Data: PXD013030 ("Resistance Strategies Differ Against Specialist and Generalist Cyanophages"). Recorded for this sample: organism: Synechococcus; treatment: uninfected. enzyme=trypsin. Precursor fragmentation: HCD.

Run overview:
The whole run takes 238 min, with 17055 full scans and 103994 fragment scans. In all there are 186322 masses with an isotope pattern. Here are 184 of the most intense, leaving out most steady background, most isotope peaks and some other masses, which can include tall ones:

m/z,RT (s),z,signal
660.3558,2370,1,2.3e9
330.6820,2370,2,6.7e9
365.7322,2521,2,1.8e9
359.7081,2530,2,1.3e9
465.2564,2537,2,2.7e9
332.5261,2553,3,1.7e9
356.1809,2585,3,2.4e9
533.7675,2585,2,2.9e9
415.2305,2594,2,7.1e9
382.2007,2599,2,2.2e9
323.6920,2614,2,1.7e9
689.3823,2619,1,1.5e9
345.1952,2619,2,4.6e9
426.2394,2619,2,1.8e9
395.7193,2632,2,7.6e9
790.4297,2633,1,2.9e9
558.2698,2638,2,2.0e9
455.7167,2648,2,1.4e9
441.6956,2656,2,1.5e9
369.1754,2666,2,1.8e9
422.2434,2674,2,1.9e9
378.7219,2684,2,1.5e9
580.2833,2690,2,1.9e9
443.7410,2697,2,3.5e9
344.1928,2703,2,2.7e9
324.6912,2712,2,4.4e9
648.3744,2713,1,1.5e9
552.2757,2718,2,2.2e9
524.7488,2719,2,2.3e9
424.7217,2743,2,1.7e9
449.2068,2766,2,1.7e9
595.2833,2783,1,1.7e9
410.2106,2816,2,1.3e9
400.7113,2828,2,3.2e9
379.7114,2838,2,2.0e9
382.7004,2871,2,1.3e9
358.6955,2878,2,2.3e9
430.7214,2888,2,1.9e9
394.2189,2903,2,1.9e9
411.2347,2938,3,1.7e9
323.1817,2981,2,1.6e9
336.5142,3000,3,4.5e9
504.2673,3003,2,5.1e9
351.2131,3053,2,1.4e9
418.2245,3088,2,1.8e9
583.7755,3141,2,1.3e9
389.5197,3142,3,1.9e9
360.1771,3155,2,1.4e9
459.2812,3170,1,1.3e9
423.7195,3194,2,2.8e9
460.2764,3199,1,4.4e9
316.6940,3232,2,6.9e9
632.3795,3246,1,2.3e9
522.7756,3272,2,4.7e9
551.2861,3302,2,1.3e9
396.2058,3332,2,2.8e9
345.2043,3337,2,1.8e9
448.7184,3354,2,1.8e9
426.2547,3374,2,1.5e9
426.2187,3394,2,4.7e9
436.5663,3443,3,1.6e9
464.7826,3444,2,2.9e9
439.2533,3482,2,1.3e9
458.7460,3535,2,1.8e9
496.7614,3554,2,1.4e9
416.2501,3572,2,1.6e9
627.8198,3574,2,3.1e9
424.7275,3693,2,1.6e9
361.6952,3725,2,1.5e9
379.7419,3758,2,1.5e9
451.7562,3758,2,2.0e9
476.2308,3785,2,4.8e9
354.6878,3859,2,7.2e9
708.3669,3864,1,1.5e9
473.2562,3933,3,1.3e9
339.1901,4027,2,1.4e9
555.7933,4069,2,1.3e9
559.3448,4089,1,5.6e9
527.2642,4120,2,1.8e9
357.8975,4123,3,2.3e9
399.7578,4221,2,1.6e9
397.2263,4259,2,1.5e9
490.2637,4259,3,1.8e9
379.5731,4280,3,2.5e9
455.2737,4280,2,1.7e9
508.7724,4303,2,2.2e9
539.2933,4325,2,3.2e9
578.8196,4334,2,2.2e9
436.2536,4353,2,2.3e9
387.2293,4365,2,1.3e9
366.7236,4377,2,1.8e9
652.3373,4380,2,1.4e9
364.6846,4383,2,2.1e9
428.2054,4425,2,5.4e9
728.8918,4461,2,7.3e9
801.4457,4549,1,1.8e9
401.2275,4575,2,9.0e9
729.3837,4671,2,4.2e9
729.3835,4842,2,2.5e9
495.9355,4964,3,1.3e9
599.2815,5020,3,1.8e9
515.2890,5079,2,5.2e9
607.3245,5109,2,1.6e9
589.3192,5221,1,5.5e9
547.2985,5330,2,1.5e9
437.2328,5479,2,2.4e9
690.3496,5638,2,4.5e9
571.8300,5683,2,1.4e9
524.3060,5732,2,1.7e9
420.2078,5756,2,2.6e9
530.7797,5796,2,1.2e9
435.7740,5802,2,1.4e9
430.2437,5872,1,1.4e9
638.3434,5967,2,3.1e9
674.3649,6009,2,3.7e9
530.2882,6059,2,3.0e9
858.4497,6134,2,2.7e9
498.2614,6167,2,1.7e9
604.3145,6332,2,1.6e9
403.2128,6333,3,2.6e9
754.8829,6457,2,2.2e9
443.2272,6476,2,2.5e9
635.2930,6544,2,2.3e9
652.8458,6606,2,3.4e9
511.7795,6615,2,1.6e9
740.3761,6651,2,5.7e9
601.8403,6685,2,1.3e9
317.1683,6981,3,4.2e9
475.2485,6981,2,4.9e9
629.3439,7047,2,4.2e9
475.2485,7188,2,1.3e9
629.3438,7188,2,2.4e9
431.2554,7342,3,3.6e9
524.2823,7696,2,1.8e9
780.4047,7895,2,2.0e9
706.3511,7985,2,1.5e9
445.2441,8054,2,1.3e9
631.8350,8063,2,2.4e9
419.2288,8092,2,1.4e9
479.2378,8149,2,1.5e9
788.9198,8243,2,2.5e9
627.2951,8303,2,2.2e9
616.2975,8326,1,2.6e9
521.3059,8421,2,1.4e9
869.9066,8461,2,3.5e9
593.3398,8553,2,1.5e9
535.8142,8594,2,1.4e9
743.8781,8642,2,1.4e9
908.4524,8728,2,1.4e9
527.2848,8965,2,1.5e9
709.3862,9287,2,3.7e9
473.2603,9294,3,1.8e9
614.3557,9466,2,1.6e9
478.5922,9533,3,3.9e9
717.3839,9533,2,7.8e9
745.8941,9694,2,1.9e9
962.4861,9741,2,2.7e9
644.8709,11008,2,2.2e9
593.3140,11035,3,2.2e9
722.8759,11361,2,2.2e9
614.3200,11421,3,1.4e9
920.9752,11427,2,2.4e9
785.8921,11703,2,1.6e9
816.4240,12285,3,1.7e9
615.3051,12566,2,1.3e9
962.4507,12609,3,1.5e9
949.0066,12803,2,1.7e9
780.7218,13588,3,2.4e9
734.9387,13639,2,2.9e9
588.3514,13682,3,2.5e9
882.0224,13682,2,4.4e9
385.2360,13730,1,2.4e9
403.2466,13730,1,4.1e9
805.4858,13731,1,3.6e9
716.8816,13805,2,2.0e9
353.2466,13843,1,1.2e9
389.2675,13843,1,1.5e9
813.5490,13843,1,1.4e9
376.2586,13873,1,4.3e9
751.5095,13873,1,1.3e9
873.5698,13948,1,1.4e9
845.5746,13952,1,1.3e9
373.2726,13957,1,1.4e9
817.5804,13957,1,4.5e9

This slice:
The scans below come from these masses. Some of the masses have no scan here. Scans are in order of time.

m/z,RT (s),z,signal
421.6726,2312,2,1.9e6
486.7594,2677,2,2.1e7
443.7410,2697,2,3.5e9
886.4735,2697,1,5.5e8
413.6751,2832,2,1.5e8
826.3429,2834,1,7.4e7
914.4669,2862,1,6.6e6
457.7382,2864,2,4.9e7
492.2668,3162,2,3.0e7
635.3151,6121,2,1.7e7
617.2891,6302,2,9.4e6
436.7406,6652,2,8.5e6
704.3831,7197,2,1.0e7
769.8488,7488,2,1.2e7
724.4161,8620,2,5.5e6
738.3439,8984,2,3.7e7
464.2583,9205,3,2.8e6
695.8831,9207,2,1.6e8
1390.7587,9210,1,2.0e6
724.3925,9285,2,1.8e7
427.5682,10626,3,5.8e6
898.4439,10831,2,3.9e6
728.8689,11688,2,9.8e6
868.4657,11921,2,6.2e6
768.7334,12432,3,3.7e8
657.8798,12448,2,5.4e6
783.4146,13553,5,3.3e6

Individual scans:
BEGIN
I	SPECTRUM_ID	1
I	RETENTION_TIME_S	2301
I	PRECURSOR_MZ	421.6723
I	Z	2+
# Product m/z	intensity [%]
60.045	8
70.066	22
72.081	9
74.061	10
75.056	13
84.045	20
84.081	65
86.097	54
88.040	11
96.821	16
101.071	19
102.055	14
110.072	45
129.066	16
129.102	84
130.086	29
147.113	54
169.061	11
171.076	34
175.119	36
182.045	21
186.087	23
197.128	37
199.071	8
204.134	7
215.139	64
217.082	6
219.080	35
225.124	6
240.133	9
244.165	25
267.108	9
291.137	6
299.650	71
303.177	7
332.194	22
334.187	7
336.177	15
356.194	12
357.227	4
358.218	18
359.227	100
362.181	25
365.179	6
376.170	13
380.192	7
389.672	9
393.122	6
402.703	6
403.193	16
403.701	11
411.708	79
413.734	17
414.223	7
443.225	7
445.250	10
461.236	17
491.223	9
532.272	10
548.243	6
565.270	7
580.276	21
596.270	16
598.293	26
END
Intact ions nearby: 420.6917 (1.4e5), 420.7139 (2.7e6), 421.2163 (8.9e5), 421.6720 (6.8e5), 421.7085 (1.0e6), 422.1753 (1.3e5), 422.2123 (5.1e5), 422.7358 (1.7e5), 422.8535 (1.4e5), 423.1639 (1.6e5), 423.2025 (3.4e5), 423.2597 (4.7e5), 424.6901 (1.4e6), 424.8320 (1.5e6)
Marked peaks: y1 +K at 147.113 | y5 at 596.270 | y1-H2O at 129.102 | y1-NH3 at 130.086 | y4-H2O at 491.223 | y5-CH4SO at 532.272 | a1 at 88.040 | a2 at 219.080 | prec-CH4SO^2 at 389.672 | imm. S at 60.045 | imm. Q-NH3 at 84.045 | imm. K-NH3 at 84.081 | imm. Q at 101.071
Candidate: DMSSQM[+15.9949]K
Est. probability: 80%
Alternatives: DM[+15.9949]SSQMK (prob. 5%)
Probably mixed in: EIHEGQK, 2+, precursor 420.71. Ions: y3 at 332.194 | b3 at 380.192 | y4 at 461.236 | y5 at 598.293

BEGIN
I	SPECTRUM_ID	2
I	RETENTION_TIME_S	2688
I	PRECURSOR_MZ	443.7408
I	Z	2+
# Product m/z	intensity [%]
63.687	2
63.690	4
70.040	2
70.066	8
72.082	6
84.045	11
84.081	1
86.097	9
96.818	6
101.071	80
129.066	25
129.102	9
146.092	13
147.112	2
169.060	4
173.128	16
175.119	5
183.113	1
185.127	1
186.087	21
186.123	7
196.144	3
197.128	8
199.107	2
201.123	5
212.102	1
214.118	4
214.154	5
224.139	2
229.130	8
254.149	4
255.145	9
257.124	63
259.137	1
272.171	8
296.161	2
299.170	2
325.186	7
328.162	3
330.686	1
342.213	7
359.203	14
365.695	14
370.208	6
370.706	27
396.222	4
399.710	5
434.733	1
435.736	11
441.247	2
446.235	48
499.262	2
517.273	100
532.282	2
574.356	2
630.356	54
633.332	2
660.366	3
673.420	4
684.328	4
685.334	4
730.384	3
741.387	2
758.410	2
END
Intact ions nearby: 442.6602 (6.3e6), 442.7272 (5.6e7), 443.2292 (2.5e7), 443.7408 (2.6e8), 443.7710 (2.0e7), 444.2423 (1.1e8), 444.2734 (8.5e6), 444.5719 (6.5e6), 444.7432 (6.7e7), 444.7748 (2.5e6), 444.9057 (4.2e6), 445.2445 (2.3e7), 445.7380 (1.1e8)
Marked peaks: y1 +R at 175.119 | y2 +P at 272.171 | y3 +S at 359.203 | y4 +S at 446.235 | y5 +A at 517.273 | y5^2 at 259.137 | y6 +I at 630.356 | y7 +Q at 758.410 | b2 +AG at 129.066 | b3 +Q at 257.124 | b4 +I at 370.208 | b5 +A at 441.247 | y2-NH3 at 255.145 | y5-H2O at 499.262 | y7-NH3 at 741.387 | y7-H2O^2 at 370.706 | y8-NH3^2 at 399.710 | a2 at 101.071 | a3 at 229.130 | a4 at 342.213 | prec-H2O^2 at 434.733 | IA internal at 185.127 | GQ internal at 186.087 | GQI internal at 299.170 | imm. P at 70.066 | imm. Q-NH3 at 84.045 | imm. L/I at 86.097
Candidate: AGQIASSPR
Est. probability: 99%
Alternatives: none close

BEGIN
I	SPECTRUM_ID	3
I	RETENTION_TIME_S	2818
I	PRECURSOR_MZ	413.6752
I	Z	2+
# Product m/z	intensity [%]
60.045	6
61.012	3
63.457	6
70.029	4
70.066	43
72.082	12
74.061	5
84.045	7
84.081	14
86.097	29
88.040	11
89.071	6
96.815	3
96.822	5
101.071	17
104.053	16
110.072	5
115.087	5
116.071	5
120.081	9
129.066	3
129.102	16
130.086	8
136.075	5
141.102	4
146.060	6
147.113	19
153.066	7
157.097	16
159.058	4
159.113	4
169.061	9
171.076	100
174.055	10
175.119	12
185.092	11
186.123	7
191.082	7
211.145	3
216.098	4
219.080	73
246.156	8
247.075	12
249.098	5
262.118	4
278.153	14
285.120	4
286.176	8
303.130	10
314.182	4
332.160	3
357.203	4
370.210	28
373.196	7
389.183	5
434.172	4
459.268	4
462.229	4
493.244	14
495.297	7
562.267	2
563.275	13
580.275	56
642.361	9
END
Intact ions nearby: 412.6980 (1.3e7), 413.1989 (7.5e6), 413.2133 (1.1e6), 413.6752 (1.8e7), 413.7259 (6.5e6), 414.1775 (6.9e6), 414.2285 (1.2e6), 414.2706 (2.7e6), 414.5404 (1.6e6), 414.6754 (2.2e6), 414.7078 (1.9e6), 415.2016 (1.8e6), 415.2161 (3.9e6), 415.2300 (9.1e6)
Marked peaks: y1 +K at 147.113 | y2 +M at 278.153 | y4 +SQ at 493.244 | y5 +S at 580.275 | b2 +DM at 247.075 | y1-H2O at 129.102 | y1-NH3 at 130.086 | y3-NH3 at 389.183 | y5-H2O at 562.267 | a1 at 88.040 | a2 at 219.080 | SSQ-H2O internal at 285.120 | SSQ internal at 303.130 | MSSQ internal at 434.172 | imm. S at 60.045 | imm. Q-NH3 at 84.045 | imm. K-NH3 at 84.081 | imm. Q at 101.071 | imm. M at 104.053
Candidate: DMSSQMK
Est. probability: 98%
Alternatives: none close

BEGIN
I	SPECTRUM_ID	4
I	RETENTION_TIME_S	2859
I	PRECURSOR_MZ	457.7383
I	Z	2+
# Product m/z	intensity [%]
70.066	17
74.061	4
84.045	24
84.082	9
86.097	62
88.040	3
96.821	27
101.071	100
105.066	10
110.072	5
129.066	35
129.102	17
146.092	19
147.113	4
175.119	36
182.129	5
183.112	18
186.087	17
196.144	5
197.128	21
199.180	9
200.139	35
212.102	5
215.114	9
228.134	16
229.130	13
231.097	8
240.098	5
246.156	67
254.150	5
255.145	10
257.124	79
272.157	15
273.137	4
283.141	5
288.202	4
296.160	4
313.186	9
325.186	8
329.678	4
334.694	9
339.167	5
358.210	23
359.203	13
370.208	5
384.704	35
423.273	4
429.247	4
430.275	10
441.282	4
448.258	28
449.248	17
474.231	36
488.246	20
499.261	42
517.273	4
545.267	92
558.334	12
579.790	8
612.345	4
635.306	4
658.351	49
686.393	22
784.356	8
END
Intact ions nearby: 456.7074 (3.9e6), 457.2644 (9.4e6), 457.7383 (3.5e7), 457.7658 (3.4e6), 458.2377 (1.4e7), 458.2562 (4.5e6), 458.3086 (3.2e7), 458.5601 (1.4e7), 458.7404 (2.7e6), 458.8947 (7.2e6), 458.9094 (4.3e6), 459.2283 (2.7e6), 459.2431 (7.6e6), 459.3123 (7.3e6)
Compared with scan 2, the neutral mass is about 28.00 Da heavier. Recurring here: scan 2's b2, b3, b4, y1 and y3. Shifted by that mass, divided by the ion's charge: that scan's y4 to 474.231, y5 to 545.267, y5^2 to 273.137, y6 to 658.351.
Marked peaks: y1 +R at 175.119 | y3 +SP at 359.203 | y4 +S[+27.9949] at 474.231 | y5 +A at 545.267 | y5^2 at 273.137 | y6 +I at 658.351 | y6^2 at 329.678 | b2 +AG at 129.066 | b3 +Q at 257.124 | b4 +I at 370.208 | y2-NH3 at 255.145 | y7-H2O^2 at 384.704 | b3-NH3 at 240.098 | a2 at 101.071 | a3 at 229.130 | GQ internal at 186.087 | QIA internal at 313.186 | imm. P at 70.066 | imm. Q-NH3 at 84.045 | imm. L/I at 86.097
Candidate: AGQIAS[+27.9949]SPR
Est. probability: 85%
Alternatives: another sequence or form (prob. 15%)

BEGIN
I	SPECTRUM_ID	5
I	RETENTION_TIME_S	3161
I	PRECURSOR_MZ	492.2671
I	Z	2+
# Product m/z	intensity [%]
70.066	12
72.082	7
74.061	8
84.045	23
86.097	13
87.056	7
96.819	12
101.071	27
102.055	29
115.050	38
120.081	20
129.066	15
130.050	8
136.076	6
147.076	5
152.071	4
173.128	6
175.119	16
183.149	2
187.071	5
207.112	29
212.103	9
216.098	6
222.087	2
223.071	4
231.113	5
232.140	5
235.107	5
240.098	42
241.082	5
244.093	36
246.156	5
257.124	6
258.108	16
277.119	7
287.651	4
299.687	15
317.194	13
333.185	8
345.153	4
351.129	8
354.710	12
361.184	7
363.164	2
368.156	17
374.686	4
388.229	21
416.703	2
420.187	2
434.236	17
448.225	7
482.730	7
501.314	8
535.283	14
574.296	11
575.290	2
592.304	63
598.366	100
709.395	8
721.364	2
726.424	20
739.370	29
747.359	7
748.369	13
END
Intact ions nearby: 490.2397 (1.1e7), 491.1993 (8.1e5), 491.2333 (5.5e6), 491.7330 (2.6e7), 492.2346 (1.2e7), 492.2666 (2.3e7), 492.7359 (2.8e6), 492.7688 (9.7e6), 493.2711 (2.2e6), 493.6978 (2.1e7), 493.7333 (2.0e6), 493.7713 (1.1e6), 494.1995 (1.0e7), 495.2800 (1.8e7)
Marked peaks: y1 +R at 175.119 | y2 +A at 246.156 | y3 +A at 317.194 | y4 +A at 388.229 | y5 +L at 501.314 | y6 +P at 598.366 | y6^2 at 299.687 | y7 +Q at 726.424 | b2 +EQ at 258.108 | y7-NH3 at 709.395 | b2-H2O at 240.098 | b2-NH3 at 241.082 | b3-H2O at 368.156 | a1 at 102.055 | imm. P at 70.066 | imm. E-H2O at 84.045 | imm. L/I at 86.097 | imm. Q at 101.071
Candidate: EQQPLAAAR
Est. probability: 99%
Alternatives: none close
Probably mixed in: GGEFGTTTGR, 2+, precursor 491.73. Ions: b2 at 115.050 | y2 at 232.140 | b3 at 244.093 | y3 at 333.185 | y4 at 434.236 | y5 at 535.283 | y6 at 592.304 | y7 at 739.370

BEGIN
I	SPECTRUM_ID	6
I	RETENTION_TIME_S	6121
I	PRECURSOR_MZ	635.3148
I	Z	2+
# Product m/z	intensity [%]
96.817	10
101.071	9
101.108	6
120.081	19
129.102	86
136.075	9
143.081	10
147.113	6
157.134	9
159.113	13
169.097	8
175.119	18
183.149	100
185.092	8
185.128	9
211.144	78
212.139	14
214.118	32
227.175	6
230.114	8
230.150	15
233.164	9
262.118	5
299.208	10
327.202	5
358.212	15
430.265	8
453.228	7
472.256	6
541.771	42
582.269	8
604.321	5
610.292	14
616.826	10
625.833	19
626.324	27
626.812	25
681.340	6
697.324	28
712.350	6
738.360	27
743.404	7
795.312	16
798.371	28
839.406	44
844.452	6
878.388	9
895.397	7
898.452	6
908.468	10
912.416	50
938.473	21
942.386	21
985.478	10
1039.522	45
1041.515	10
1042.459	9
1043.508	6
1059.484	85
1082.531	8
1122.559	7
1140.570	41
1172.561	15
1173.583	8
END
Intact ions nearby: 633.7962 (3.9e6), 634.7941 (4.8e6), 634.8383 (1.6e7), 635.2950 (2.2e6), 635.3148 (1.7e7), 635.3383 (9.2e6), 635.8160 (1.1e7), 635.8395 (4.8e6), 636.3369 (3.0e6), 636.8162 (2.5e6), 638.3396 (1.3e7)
Marked peaks: y1 +R at 175.119 | y5 at 610.292 | y6 +S at 697.324 | y7 +T at 798.371 | y8 +N at 912.416 | y9 +F at 1059.484 | y10 +L at 1172.561 | b2 +PL at 211.144 | b3 +F at 358.212 | b4 +N at 472.256 | y8-NH3 at 895.397 | y9-NH3 at 1042.459 | a2 at 183.149 | FN internal at 262.118 | imm. Q at 101.071 | imm. F at 120.081 | imm. Y at 136.075
Candidate: PLFNTSGQSYR
Est. probability: 99%
Alternatives: none close

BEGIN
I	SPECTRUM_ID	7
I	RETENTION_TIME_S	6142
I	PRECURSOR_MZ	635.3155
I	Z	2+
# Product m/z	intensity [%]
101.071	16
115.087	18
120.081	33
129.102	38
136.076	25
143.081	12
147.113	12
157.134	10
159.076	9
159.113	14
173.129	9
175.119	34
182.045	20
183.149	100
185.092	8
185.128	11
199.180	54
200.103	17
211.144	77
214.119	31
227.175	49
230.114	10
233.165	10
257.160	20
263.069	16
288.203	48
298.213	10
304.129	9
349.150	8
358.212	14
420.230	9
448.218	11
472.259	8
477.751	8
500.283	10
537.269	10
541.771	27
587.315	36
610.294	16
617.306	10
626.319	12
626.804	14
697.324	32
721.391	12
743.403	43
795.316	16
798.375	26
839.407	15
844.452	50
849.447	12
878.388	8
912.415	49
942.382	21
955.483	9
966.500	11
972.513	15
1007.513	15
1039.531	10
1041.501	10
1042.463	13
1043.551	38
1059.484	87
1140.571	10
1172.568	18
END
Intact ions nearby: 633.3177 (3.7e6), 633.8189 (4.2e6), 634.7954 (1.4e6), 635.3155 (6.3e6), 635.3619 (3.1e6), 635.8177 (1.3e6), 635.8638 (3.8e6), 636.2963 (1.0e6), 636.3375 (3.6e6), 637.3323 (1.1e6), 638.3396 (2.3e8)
Same precursor as scan 6 and at about the same time. The peaks in common include that scan's b4, y1, y5, y6, y7, y8, y9 and y10.
Marked peaks: y1 +R at 175.119 | y5 at 610.294 | y6 +S at 697.324 | y7 +T at 798.375 | y8 +N at 912.415 | y9 +F at 1059.484 | y10 +L at 1172.568 | b2 +PL at 211.144 | b3 +F at 358.212 | b4 +N at 472.259 | y9-NH3 at 1042.463 | a2 at 183.149 | prec-NH3^2 at 626.804 | imm. Q at 101.071 | imm. F at 120.081 | imm. Y at 136.076
Candidate: PLFNTSGQSYR
Est. probability: 99%
Alternatives: none close

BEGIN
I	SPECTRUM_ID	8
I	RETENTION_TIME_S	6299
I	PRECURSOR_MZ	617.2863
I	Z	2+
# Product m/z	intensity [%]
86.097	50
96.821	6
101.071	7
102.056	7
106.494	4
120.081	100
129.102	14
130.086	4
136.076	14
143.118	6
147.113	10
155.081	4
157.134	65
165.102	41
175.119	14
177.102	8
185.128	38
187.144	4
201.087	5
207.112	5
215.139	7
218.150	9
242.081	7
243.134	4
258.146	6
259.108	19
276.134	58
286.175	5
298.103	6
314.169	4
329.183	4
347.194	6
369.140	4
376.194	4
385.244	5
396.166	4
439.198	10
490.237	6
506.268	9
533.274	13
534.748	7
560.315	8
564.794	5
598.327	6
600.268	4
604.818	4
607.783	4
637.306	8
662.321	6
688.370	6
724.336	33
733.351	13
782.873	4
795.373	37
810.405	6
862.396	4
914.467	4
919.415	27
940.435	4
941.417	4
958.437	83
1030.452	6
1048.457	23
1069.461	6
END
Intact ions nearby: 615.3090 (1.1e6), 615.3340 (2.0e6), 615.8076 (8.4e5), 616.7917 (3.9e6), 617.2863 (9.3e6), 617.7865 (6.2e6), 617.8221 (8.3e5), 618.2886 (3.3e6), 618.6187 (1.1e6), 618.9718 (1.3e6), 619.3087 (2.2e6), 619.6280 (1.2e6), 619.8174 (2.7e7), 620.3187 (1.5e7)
Marked peaks: y1 +R at 175.119 | y3 +NS at 376.194 | y4 +N at 490.237 | y5 +F at 637.306 | y6 +S at 724.336 | y7 +A at 795.373 | y8 +Y at 958.437 | b2 +FQ at 276.134 | b3 +Y at 439.198 | y8-H2O at 940.435 | y8-NH3 at 941.417 | y9-NH3 at 1069.461 | y9-H2O^2 at 534.748 | b2-NH3 at 259.108 | imm. Q at 101.071 | imm. F at 120.081 | imm. Y at 136.076
Candidate: FQYASFNNSR
Est. probability: 99%
Alternatives: none close

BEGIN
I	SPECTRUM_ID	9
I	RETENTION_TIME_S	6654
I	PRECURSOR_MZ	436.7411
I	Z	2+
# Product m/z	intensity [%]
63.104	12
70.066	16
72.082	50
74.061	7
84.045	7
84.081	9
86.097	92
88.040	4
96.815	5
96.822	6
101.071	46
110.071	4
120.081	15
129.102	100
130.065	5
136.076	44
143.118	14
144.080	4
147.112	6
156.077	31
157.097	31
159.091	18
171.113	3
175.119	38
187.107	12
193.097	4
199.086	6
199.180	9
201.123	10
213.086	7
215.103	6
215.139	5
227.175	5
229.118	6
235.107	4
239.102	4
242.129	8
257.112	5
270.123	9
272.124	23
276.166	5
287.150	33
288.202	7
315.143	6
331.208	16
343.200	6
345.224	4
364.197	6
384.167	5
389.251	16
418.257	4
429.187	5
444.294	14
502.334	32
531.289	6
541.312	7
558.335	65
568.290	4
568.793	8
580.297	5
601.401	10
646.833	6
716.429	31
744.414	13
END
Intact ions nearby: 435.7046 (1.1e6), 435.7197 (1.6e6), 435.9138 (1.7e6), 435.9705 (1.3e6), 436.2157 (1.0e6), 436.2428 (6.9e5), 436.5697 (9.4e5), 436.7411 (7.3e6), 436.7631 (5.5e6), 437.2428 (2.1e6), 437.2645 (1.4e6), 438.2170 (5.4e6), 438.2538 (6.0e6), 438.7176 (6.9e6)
Marked peaks: y1 +R at 175.119 | y3 +GV at 331.208 | y4 +L at 444.294 | y5 +N at 558.335 | y6 +W at 744.414 | b2 +[+57.0215]-AW at 315.143 | b3 +N at 429.187 | y5-NH3 at 541.312 | y6-NH3^2 at 364.197 | a1 at 101.071 | a2 at 287.150 | GV-CO internal at 129.102 | LG-CO internal at 143.118 | GV internal at 157.097 | LG internal at 171.113 | imm. V at 72.082 | imm. L/I at 86.097 | imm. W at 159.091
Candidate: [+57.0215]-AWNLGVR
Est. probability: 85%
Alternatives: another sequence or form (prob. 15%)

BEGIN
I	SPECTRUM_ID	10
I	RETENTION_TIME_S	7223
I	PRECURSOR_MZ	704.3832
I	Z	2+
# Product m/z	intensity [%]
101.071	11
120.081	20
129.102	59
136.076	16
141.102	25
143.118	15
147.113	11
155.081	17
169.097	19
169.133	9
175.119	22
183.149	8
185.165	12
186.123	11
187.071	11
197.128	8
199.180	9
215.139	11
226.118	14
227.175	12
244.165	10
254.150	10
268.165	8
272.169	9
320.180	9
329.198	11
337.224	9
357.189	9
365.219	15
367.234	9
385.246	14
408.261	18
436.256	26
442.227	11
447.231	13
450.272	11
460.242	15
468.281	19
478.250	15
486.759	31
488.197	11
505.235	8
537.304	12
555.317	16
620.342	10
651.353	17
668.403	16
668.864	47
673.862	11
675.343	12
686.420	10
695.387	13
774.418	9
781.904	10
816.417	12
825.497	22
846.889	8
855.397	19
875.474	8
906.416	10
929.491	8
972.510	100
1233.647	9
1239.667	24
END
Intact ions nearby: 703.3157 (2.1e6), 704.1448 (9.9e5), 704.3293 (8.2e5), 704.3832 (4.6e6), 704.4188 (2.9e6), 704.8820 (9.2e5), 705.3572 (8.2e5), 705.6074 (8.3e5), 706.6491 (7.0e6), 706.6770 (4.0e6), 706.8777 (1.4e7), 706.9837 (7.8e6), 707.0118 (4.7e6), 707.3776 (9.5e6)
Marked peaks: y1 +R at 175.119 | y4 +QSG at 447.231 | y6 +VE at 675.343 | y7 +V at 774.418 | y9 +PT at 972.510 | y9^2 at 486.759 | y12 +GPL at 1239.667 | y12^2 at 620.342 | y13^2 +P at 668.864 | b2 +AP at 169.097 | b3 +G at 226.118 | b5 +PL at 436.256 | b13 at 1233.647 | y9-NH3^2 at 478.250 | a2 at 141.102 | a5 at 408.261 | GPL internal at 268.165 | PGPL internal at 365.219 | imm. Q at 101.071
Candidate: APGPLPTVVEQSGR
Est. probability: 99%
Alternatives: none close

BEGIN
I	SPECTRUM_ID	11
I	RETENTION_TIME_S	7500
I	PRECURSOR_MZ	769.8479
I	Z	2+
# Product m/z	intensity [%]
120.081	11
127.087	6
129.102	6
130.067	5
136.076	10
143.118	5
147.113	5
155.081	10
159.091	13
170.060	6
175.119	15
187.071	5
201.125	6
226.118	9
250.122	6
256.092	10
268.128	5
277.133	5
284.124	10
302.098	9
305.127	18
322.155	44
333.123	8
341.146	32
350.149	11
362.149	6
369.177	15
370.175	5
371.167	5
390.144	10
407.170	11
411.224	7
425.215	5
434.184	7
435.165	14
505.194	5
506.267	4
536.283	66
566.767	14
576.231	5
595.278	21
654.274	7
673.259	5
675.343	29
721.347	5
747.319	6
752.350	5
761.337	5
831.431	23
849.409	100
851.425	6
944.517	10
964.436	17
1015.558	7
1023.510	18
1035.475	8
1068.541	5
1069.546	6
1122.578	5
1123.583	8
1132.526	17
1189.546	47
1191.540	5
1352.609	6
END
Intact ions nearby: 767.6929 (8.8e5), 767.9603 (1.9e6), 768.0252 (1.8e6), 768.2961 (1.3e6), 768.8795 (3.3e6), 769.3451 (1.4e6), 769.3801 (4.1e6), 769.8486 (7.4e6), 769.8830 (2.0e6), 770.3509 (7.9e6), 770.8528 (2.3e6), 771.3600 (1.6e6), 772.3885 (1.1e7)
Marked peaks: y1 +R at 175.119 | y4 +PTY at 536.283 | y6 +TD at 752.350 | y7 +P at 849.409 | y8 +D at 964.436 | y9 +A at 1035.475 | y10 +P at 1132.526 | y10^2 at 566.767 | y11 +G at 1189.546 | y11^2 at 595.278 | y12 +Y at 1352.609 | b2 +WY at 350.149 | b3 +G at 407.170 | a2 at 322.155 | prec-NH3^2 at 761.337 | GP-CO internal at 127.087 | GP internal at 155.081 | AD internal at 187.071 | GPA internal at 226.118 | PAD internal at 284.124 | GPAD internal at 341.146 | imm. Y at 136.076 | imm. W at 159.091
Candidate: WYGPADPTDPTYR
Est. probability: 99%
Alternatives: none close

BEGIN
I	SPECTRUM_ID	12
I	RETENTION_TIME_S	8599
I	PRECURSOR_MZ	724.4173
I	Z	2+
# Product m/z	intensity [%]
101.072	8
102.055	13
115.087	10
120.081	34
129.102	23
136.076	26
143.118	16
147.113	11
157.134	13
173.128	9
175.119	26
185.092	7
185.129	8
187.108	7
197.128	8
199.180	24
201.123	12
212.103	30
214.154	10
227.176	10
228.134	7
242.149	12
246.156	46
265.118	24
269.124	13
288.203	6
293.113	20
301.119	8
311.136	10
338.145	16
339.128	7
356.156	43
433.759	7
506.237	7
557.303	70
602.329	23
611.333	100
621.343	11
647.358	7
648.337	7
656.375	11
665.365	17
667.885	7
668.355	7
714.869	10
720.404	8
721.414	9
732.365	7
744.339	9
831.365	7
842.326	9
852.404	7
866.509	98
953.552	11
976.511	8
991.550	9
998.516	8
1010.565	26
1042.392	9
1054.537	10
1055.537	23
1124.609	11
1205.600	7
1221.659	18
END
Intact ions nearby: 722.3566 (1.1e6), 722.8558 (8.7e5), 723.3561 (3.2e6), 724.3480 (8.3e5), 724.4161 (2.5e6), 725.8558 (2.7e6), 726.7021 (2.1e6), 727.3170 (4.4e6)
Marked peaks: y1 +R at 175.119 | y2 +A at 246.156 | y5 +PVD at 557.303 | y6 +V at 656.375 | y8 +PL at 866.509 | y8^2 at 433.759 | y10 +GS at 1010.565 | y11 +N at 1124.609 | y12 +P at 1221.659 | y12^2 at 611.333 | b2 +LL at 227.176 | y12-H2O^2 at 602.329 | a2 at 199.180 | SP internal at 185.092 | VP internal at 197.128 | PN internal at 212.103 | PNG internal at 269.124 | PNGS internal at 356.156
Candidate: LLPNGSPLVPVDAR
Est. probability: 99%
Alternatives: none close

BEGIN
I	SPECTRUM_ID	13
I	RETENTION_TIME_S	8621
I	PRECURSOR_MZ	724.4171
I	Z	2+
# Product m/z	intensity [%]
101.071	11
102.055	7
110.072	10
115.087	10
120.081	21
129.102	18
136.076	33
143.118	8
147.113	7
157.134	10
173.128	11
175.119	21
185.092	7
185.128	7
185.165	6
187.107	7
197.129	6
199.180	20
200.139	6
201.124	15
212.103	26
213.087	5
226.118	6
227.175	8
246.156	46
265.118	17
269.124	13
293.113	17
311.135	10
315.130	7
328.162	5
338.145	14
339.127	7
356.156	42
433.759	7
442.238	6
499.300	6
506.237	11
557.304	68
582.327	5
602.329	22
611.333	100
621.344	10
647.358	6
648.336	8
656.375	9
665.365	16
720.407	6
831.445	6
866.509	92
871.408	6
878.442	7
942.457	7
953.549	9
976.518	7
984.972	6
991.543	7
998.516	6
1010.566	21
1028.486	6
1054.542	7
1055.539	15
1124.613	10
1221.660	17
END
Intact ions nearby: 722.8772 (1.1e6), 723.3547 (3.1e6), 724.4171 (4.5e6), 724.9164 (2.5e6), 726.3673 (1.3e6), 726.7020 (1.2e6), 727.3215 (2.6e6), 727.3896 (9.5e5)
Same precursor as scan 12 and at about the same time. The peaks in common include scan 12's y5, y6, y8, y8^2, y10, y11, y12 and y12^2.
Marked peaks: y1 +R at 175.119 | y2 +A at 246.156 | y5 +PVD at 557.304 | y6 +V at 656.375 | y8 +PL at 866.509 | y8^2 at 433.759 | y9 +S at 953.549 | y10 +G at 1010.566 | y11 +N at 1124.613 | y12 +P at 1221.660 | y12^2 at 611.333 | b2 +LL at 227.175 | b6 at 582.327 | y4-H2O at 442.238 | y12-H2O^2 at 602.329 | a2 at 199.180 | SP internal at 185.092 | VP internal at 197.129 | PN internal at 212.103 | PNG internal at 269.124 | PNGS internal at 356.156
Candidate: LLPNGSPLVPVDAR
Est. probability: 99%
Alternatives: none close

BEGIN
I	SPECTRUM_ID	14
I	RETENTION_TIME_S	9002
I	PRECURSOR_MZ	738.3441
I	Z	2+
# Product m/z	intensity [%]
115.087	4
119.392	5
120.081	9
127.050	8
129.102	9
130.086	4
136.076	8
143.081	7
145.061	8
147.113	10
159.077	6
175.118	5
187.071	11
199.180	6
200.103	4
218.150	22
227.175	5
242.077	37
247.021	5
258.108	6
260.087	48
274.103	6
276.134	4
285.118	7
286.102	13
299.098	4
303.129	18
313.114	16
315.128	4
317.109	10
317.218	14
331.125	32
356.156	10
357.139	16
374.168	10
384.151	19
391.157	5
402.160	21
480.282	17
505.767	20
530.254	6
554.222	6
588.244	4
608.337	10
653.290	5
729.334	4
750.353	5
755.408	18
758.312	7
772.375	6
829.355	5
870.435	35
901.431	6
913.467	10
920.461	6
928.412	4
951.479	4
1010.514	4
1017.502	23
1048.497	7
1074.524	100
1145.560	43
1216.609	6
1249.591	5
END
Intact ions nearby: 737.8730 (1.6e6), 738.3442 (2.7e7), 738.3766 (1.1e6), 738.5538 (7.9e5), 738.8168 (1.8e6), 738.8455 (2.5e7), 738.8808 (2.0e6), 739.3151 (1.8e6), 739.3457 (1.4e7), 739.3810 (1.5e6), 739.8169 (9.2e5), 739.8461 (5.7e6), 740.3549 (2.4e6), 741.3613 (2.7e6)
Marked peaks: y1 +K at 147.113 | y2 +A at 218.150 | y3 +V at 317.218 | y4 +Y at 480.282 | y5 +Q at 608.337 | y6 +F at 755.408 | y7 +D at 870.435 | y8 +F at 1017.502 | y9 +G at 1074.524 | y10 +A at 1145.560 | y11 +A at 1216.609 | b2 +GS at 145.061 | b3 +D at 260.087 | b4 +A at 331.125 | b5 +A at 402.160 | y1-H2O at 129.102 | y1-NH3 at 130.086 | b2-H2O at 127.050 | b3-H2O at 242.077 | b4-H2O at 313.114 | b5-H2O at 384.151 | b7-H2O at 588.244 | a4 at 303.129 | a5 at 374.168 | prec-H2O^2 at 729.334 | AA-CO internal at 115.087 | AA internal at 143.081 | DA-CO internal at 159.077 | DA internal at 187.071 | AAG internal at 200.103 | DAA internal at 258.108 | SDA internal at 274.103 | FQ internal at 276.134 | DAAG internal at 315.128 | DFQY internal at 554.222 | imm. F at 120.081 | imm. Y at 136.076
Candidate: GSDAAGFDFQYVAK
Est. probability: 99%
Alternatives: none close

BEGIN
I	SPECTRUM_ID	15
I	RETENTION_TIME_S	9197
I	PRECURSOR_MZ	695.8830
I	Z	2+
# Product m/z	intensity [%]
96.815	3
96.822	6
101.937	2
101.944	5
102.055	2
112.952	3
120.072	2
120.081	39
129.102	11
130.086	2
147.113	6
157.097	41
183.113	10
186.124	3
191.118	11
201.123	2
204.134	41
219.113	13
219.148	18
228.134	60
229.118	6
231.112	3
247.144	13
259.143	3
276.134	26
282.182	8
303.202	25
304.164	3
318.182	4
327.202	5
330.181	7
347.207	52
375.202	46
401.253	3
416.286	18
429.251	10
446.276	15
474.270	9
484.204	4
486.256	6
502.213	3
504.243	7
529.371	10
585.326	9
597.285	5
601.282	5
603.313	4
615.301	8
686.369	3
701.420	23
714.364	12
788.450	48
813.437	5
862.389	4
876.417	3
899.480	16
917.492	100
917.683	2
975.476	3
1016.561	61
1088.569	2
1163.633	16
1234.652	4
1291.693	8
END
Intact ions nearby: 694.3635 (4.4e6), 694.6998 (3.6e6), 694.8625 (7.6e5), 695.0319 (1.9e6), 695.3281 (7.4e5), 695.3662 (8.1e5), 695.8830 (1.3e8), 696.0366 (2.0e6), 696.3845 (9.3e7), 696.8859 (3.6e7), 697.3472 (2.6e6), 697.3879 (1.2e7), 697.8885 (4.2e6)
Marked peaks: y1 +K at 147.113 | y2 +G at 204.134 | y3 +V at 303.202 | y4 +L at 416.286 | y5 +I at 529.371 | y7 +GD at 701.420 | y8 +S at 788.450 | y9 +E at 917.492 | y10 +V at 1016.561 | y11 +F at 1163.633 | y13 +GA at 1291.693 | b2 +VG at 157.097 | b3 +A at 228.134 | b4 +F at 375.202 | b5 +V at 474.270 | b6 +E at 603.313 | b9 +SGD at 862.389 | b10 +I at 975.476 | b11 +L at 1088.569 | y1-NH3 at 130.086 | y2-H2O at 186.124 | y9-H2O at 899.480 | a2 at 129.102 | a4 at 347.207 | a5 at 446.276 | AF-CO internal at 191.118 | VE-CO internal at 201.123 | AF internal at 219.113 | FV-CO internal at 219.148 | VE internal at 229.118 | FV internal at 247.144 | GAF internal at 276.134 | AFV internal at 318.182 | imm. E at 102.055 | imm. F at 120.081
Candidate: VGAFVESGDILVGK
Est. probability: 99%
Alternatives: none close

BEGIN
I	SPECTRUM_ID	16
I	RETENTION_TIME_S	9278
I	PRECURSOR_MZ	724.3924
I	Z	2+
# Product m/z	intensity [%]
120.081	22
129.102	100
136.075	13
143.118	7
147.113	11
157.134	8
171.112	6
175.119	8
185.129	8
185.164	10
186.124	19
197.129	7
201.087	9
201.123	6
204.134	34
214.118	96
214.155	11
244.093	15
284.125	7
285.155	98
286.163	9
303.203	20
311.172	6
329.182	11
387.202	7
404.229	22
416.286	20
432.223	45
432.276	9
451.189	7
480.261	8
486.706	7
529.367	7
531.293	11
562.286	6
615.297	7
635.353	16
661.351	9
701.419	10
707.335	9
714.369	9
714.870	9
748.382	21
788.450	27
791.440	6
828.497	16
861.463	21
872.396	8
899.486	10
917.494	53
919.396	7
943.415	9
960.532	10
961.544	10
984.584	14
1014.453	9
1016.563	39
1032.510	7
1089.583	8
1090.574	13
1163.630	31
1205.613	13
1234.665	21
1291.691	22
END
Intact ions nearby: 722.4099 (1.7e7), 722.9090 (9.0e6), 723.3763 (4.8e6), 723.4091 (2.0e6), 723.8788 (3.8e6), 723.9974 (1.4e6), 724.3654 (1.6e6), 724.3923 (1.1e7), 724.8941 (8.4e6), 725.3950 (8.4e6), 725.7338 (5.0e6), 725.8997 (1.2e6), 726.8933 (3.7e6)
Relative to scan 15, the neutral mass is about 57.02 Da heavier. Recurring here: that scan's y4, y5, y7, y8, y9, y10, y11 and y13. Shifted by that mass: scan 15's b2 to 214.118, b3 to 285.155, b4 to 432.223, b5 to 531.293.
Marked peaks: y1 +K at 147.113 | y2 +G at 204.134 | y3 +V at 303.203 | y4 +L at 416.286 | y5 +I at 529.367 | y7 +GD at 701.419 | y8 +S at 788.450 | y9 +E at 917.494 | y10 +V at 1016.563 | y11 +F at 1163.630 | y12 +A at 1234.665 | y13 +G at 1291.691 | b2 +[+57.0215]-VG at 214.118 | b3 +A at 285.155 | b4 +F at 432.223 | b5 +V at 531.293 | y9-H2O at 899.486 | a1 at 129.102 | a2 at 186.124 | a4 at 404.229 | imm. F at 120.081
Candidate: [+57.0215]-VGAFVESGDILVGK
Est. probability: 90%
Alternatives: none close

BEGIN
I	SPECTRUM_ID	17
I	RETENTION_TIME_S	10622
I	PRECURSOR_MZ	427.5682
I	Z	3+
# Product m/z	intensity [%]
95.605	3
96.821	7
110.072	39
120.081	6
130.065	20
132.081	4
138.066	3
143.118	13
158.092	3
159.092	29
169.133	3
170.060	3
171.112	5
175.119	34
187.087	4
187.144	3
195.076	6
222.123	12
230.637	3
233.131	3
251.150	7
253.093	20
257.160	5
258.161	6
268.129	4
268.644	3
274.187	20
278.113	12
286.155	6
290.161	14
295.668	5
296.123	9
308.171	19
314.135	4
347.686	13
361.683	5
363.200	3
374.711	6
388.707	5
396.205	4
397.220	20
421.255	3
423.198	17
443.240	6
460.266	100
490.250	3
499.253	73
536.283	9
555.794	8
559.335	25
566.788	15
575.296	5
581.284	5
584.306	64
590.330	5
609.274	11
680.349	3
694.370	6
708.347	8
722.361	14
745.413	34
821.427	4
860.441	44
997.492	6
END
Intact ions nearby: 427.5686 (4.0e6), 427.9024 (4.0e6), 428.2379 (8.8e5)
Marked peaks: y1 +R at 175.119 | y2 +V at 274.187 | y3 +W at 460.266 | y3^2 at 230.637 | y4 +V at 559.335 | y5 +W at 745.413 | y6 +D at 860.441 | y7 +H at 997.492 | y7^2 at 499.253 | y8^2 +L at 555.794 | y9^2 +G at 584.306 | b2 +IG at 171.112 | b4 +LH at 421.255 | b5 +D at 536.283 | b5^2 at 268.644 | b6 +W at 722.361 | b6^2 at 361.683 | b7 +V at 821.427 | y1-NH3 at 158.092 | y2-NH3 at 257.160 | y3-NH3 at 443.240 | y3-NH3^2 at 222.123 | y7-H2O^2 at 490.250 | y9-H2O^2 at 575.296 | a2 at 143.118 | a6 at 694.370 | LH internal at 251.150 | HD internal at 253.093 | WV-CO internal at 258.161 | WV internal at 286.155 | GLH internal at 308.171 | GLHD internal at 423.198 | imm. H at 110.072 | imm. W at 159.092
Candidate: IGLHDWVWVR
Est. probability: 99%
Alternatives: none close

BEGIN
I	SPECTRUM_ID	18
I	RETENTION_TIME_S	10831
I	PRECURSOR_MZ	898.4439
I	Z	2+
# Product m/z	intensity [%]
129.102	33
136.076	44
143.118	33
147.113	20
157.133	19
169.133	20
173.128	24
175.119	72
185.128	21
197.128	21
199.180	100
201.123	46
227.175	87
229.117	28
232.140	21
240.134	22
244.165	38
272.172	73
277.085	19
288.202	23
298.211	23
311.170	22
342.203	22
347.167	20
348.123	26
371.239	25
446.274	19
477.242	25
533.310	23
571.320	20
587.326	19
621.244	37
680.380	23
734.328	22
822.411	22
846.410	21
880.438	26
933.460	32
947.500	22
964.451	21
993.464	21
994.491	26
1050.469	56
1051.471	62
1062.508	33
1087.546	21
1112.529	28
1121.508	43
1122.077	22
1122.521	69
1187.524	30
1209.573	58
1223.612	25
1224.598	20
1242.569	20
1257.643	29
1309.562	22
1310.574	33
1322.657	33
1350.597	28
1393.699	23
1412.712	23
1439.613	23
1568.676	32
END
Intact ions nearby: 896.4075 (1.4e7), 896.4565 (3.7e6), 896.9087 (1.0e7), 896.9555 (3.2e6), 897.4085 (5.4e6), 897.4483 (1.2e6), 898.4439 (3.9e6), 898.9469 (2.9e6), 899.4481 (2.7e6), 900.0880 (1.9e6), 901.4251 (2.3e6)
Marked peaks: y1 +R at 175.119 | y9 at 933.460 | y10 +E at 1062.508 | y11 +F at 1209.573 | y12 +L at 1322.657 | y13 +A at 1393.699 | b6 at 587.326 | imm. Y at 136.076
Candidate: YPAAALFEGEVGDVTTR
Est. probability: 90%
Alternatives: none close

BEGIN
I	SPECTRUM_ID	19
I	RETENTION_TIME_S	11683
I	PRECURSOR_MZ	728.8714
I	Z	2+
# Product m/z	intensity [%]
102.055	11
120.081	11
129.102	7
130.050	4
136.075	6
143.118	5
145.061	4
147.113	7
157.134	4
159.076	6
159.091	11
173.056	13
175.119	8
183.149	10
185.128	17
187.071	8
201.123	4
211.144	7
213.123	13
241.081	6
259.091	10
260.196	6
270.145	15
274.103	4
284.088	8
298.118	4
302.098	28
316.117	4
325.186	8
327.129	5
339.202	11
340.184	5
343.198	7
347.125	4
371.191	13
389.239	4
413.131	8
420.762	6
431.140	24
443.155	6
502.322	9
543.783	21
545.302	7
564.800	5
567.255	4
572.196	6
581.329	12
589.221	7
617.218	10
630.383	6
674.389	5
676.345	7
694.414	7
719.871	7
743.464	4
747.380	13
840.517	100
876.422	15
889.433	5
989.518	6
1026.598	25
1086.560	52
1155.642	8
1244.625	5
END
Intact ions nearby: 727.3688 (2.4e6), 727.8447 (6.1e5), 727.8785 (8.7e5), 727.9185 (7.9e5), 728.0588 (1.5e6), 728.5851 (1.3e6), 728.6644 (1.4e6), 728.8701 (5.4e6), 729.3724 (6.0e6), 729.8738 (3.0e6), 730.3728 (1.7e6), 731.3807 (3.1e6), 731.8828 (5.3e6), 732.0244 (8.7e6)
Marked peaks: y1 +K at 147.113 | y2 +L at 260.196 | y3 +E at 389.239 | y4 +L at 502.322 | y5 +Q at 630.383 | y6 +L at 743.464 | y7 +P at 840.517 | y7^2 at 420.762 | y8 +W at 1026.598 | y9 +E at 1155.642 | b2 +DG at 173.056 | b3 +E at 302.098 | b4 +E at 431.140 | b5 +W at 617.218 | y1-H2O at 129.102 | b3-H2O at 284.088 | b4-H2O at 413.131 | a2 at 145.061 | a3 at 274.103 | a5 at 589.221 | GE-CO internal at 159.076 | PL-CO internal at 183.149 | GE internal at 187.071 | PL internal at 211.144 | EE-H2O internal at 241.081 | EE internal at 259.091 | PLQ internal at 339.202 | QLE internal at 371.191 | PLQLE internal at 581.329 | PLQLEL internal at 694.414 | imm. E at 102.055 | imm. W at 159.091
Candidate: DGEEWPLQLELK
Est. probability: 99%
Alternatives: none close

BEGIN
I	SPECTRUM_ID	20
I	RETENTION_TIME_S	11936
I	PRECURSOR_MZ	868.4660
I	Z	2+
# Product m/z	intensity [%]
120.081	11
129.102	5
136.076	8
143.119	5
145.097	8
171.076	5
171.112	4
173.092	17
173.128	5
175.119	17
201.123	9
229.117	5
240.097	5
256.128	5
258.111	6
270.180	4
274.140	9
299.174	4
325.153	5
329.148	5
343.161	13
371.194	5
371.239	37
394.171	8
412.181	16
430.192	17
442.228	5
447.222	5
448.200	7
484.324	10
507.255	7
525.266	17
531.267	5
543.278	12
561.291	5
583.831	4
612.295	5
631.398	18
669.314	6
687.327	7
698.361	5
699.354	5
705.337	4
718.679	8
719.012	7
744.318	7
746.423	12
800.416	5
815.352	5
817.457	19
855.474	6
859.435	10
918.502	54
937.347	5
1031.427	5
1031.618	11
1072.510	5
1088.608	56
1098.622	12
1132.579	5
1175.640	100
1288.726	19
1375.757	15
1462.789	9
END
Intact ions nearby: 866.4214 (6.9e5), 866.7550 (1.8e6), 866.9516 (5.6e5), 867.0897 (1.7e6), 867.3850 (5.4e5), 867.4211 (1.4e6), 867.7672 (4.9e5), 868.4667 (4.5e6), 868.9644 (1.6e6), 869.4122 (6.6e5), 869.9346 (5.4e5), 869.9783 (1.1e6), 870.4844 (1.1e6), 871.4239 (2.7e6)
Marked peaks: y1 +R at 175.119 | y3 +PV at 371.239 | y4 +L at 484.324 | y5 +F at 631.398 | y6 +D at 746.423 | y7 +A at 817.457 | y8 +T at 918.502 | y10 +GI at 1088.608 | y11 +S at 1175.640 | y12 +I at 1288.726 | y13 +S at 1375.757 | y14 +S at 1462.789 | b2 +TA at 173.092 | b3 +T at 274.140 | b5 +SS at 448.200 | b6 +I at 561.291 | b8 +SG at 705.337 | b3-H2O at 256.128 | b4-H2O at 343.161 | b5-H2O at 430.192 | b6-H2O at 543.278 | b8-H2O at 687.327 | b9-H2O at 800.416 | a2 at 145.097 | GI-CO internal at 143.119 | GI internal at 171.112 | SI-CO internal at 173.128 | SI internal at 201.123 | ADFL internal at 447.222 | imm. F at 120.081
Candidate: TATSSISGITADFLPVR
Est. probability: 99%
Alternatives: none close

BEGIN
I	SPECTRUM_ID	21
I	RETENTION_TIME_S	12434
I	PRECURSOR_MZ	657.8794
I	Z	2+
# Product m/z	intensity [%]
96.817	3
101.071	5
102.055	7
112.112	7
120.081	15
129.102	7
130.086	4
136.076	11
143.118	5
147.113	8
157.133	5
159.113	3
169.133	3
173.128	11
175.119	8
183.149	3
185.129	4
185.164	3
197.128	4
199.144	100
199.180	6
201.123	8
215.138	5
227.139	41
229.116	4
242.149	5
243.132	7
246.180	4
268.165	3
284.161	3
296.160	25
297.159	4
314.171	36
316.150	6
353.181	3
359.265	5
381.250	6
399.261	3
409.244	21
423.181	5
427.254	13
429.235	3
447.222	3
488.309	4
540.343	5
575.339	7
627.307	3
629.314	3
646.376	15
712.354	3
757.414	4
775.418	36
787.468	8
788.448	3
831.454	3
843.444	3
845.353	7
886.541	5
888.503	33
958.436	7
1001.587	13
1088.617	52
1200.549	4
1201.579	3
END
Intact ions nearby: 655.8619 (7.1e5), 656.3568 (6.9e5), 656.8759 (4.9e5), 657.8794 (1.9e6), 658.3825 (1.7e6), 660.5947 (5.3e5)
Marked peaks: no ion series assigned
Candidate: no peptide assigned

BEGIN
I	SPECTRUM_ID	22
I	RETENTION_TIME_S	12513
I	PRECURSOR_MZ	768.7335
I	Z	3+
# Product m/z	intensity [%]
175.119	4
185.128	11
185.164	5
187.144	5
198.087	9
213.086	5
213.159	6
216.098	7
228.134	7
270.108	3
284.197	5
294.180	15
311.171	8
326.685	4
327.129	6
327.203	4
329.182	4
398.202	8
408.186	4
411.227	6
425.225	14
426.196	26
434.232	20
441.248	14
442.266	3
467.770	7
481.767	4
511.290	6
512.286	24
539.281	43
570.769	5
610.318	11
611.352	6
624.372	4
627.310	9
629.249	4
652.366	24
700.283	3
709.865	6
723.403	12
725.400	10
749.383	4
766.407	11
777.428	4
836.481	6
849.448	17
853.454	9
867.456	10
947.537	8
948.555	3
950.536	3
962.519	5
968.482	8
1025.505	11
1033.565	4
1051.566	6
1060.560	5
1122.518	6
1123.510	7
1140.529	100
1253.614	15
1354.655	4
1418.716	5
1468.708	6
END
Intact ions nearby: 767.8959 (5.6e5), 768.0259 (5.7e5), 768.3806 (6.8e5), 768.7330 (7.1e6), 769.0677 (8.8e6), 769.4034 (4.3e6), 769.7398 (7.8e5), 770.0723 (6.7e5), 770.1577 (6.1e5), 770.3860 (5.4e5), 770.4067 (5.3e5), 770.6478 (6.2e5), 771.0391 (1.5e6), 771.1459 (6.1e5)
Marked peaks: no ion series assigned
Candidate: unassigned

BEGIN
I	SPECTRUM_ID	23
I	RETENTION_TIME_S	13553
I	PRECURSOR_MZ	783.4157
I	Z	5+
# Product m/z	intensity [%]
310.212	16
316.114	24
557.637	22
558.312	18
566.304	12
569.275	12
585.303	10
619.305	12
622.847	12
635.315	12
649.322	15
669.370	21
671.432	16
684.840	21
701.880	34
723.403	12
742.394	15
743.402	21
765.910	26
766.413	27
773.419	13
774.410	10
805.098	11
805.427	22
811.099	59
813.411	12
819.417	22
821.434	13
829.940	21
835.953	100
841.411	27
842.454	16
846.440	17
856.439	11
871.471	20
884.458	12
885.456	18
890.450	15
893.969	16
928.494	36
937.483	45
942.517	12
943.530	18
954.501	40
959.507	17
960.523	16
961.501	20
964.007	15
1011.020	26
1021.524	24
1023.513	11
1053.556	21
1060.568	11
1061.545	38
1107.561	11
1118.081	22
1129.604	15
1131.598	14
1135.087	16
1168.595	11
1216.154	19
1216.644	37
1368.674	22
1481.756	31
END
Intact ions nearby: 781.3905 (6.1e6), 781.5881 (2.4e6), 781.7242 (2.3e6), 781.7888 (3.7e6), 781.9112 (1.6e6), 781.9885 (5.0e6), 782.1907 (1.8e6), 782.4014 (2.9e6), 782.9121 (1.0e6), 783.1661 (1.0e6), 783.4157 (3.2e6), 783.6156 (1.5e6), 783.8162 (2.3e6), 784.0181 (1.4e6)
Marked peaks: y5 at 569.275 | y7 +HL at 819.417 | y8 +A at 890.450 | y9 +A at 961.501 | y10 +V at 1060.568 | y11 +A at 1131.598 | y11^2 at 566.304 | y12^2 +L at 622.847 | y14^2 +SA at 701.880 | y15^2 +Q at 765.910 | y16^2 +Q at 829.940 | y17^2 +Q at 893.969 | y18^2 +S at 937.483 | y19^2 +F at 1011.020 | y20^2 +T at 1061.545 | y21^2 +L at 1118.081 | y23^2 +PV at 1216.154 | y23^3 at 811.099 | b6 at 669.370 | b8 +N[+0.9840]G at 841.411 | b9 +L at 954.501 | b10 +V at 1053.556 | b11 +D at 1168.595 | b12^2 +E at 649.322 | b13 +A at 1368.674 | b13^2 at 684.840 | b14 +L at 1481.756 | y16-NH3^2 at 821.434 | y17-NH3^2 at 885.456 | LPV internal at 310.212 | DEA internal at 316.114 | y15^2+i at 766.413
Candidate: LRDQGVN[+0.9840]GLVDEALPVLTFSQQQSALAVAAHLAHADR via the M+1 peak
Est. probability: 90%
Alternatives: none close

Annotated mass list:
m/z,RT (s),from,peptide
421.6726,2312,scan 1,DMSSQM[+15.9949]K (site uncertain)
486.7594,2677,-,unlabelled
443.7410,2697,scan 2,AGQIASSPR
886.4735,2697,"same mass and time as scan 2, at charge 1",AGQIASSPR
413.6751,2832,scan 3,DMSSQMK
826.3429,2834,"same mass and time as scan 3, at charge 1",DMSSQMK
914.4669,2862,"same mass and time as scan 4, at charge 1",AGQIAS[+27.9949]SPR
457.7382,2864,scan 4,AGQIAS[+27.9949]SPR
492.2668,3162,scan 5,EQQPLAAAR
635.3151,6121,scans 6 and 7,PLFNTSGQSYR
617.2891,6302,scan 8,FQYASFNNSR
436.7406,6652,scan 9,[+57.0215]-AWNLGVR
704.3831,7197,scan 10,APGPLPTVVEQSGR
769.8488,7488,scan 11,WYGPADPTDPTYR
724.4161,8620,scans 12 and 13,LLPNGSPLVPVDAR
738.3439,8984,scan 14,GSDAAGFDFQYVAK
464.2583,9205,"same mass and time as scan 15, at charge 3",VGAFVESGDILVGK
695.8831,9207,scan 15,VGAFVESGDILVGK
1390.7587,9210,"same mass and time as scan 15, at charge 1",VGAFVESGDILVGK
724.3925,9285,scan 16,[+57.0215]-VGAFVESGDILVGK
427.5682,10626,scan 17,IGLHDWVWVR
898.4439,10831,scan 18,YPAAALFEGEVGDVTTR
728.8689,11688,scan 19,DGEEWPLQLELK
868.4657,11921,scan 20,TATSSISGITADFLPVR
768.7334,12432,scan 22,unlabelled
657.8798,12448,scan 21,unlabelled
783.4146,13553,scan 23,LRDQGVN[+0.9840]GLVDEALPVLTFSQQQSALAVAAHLAHADR via the M+1 peak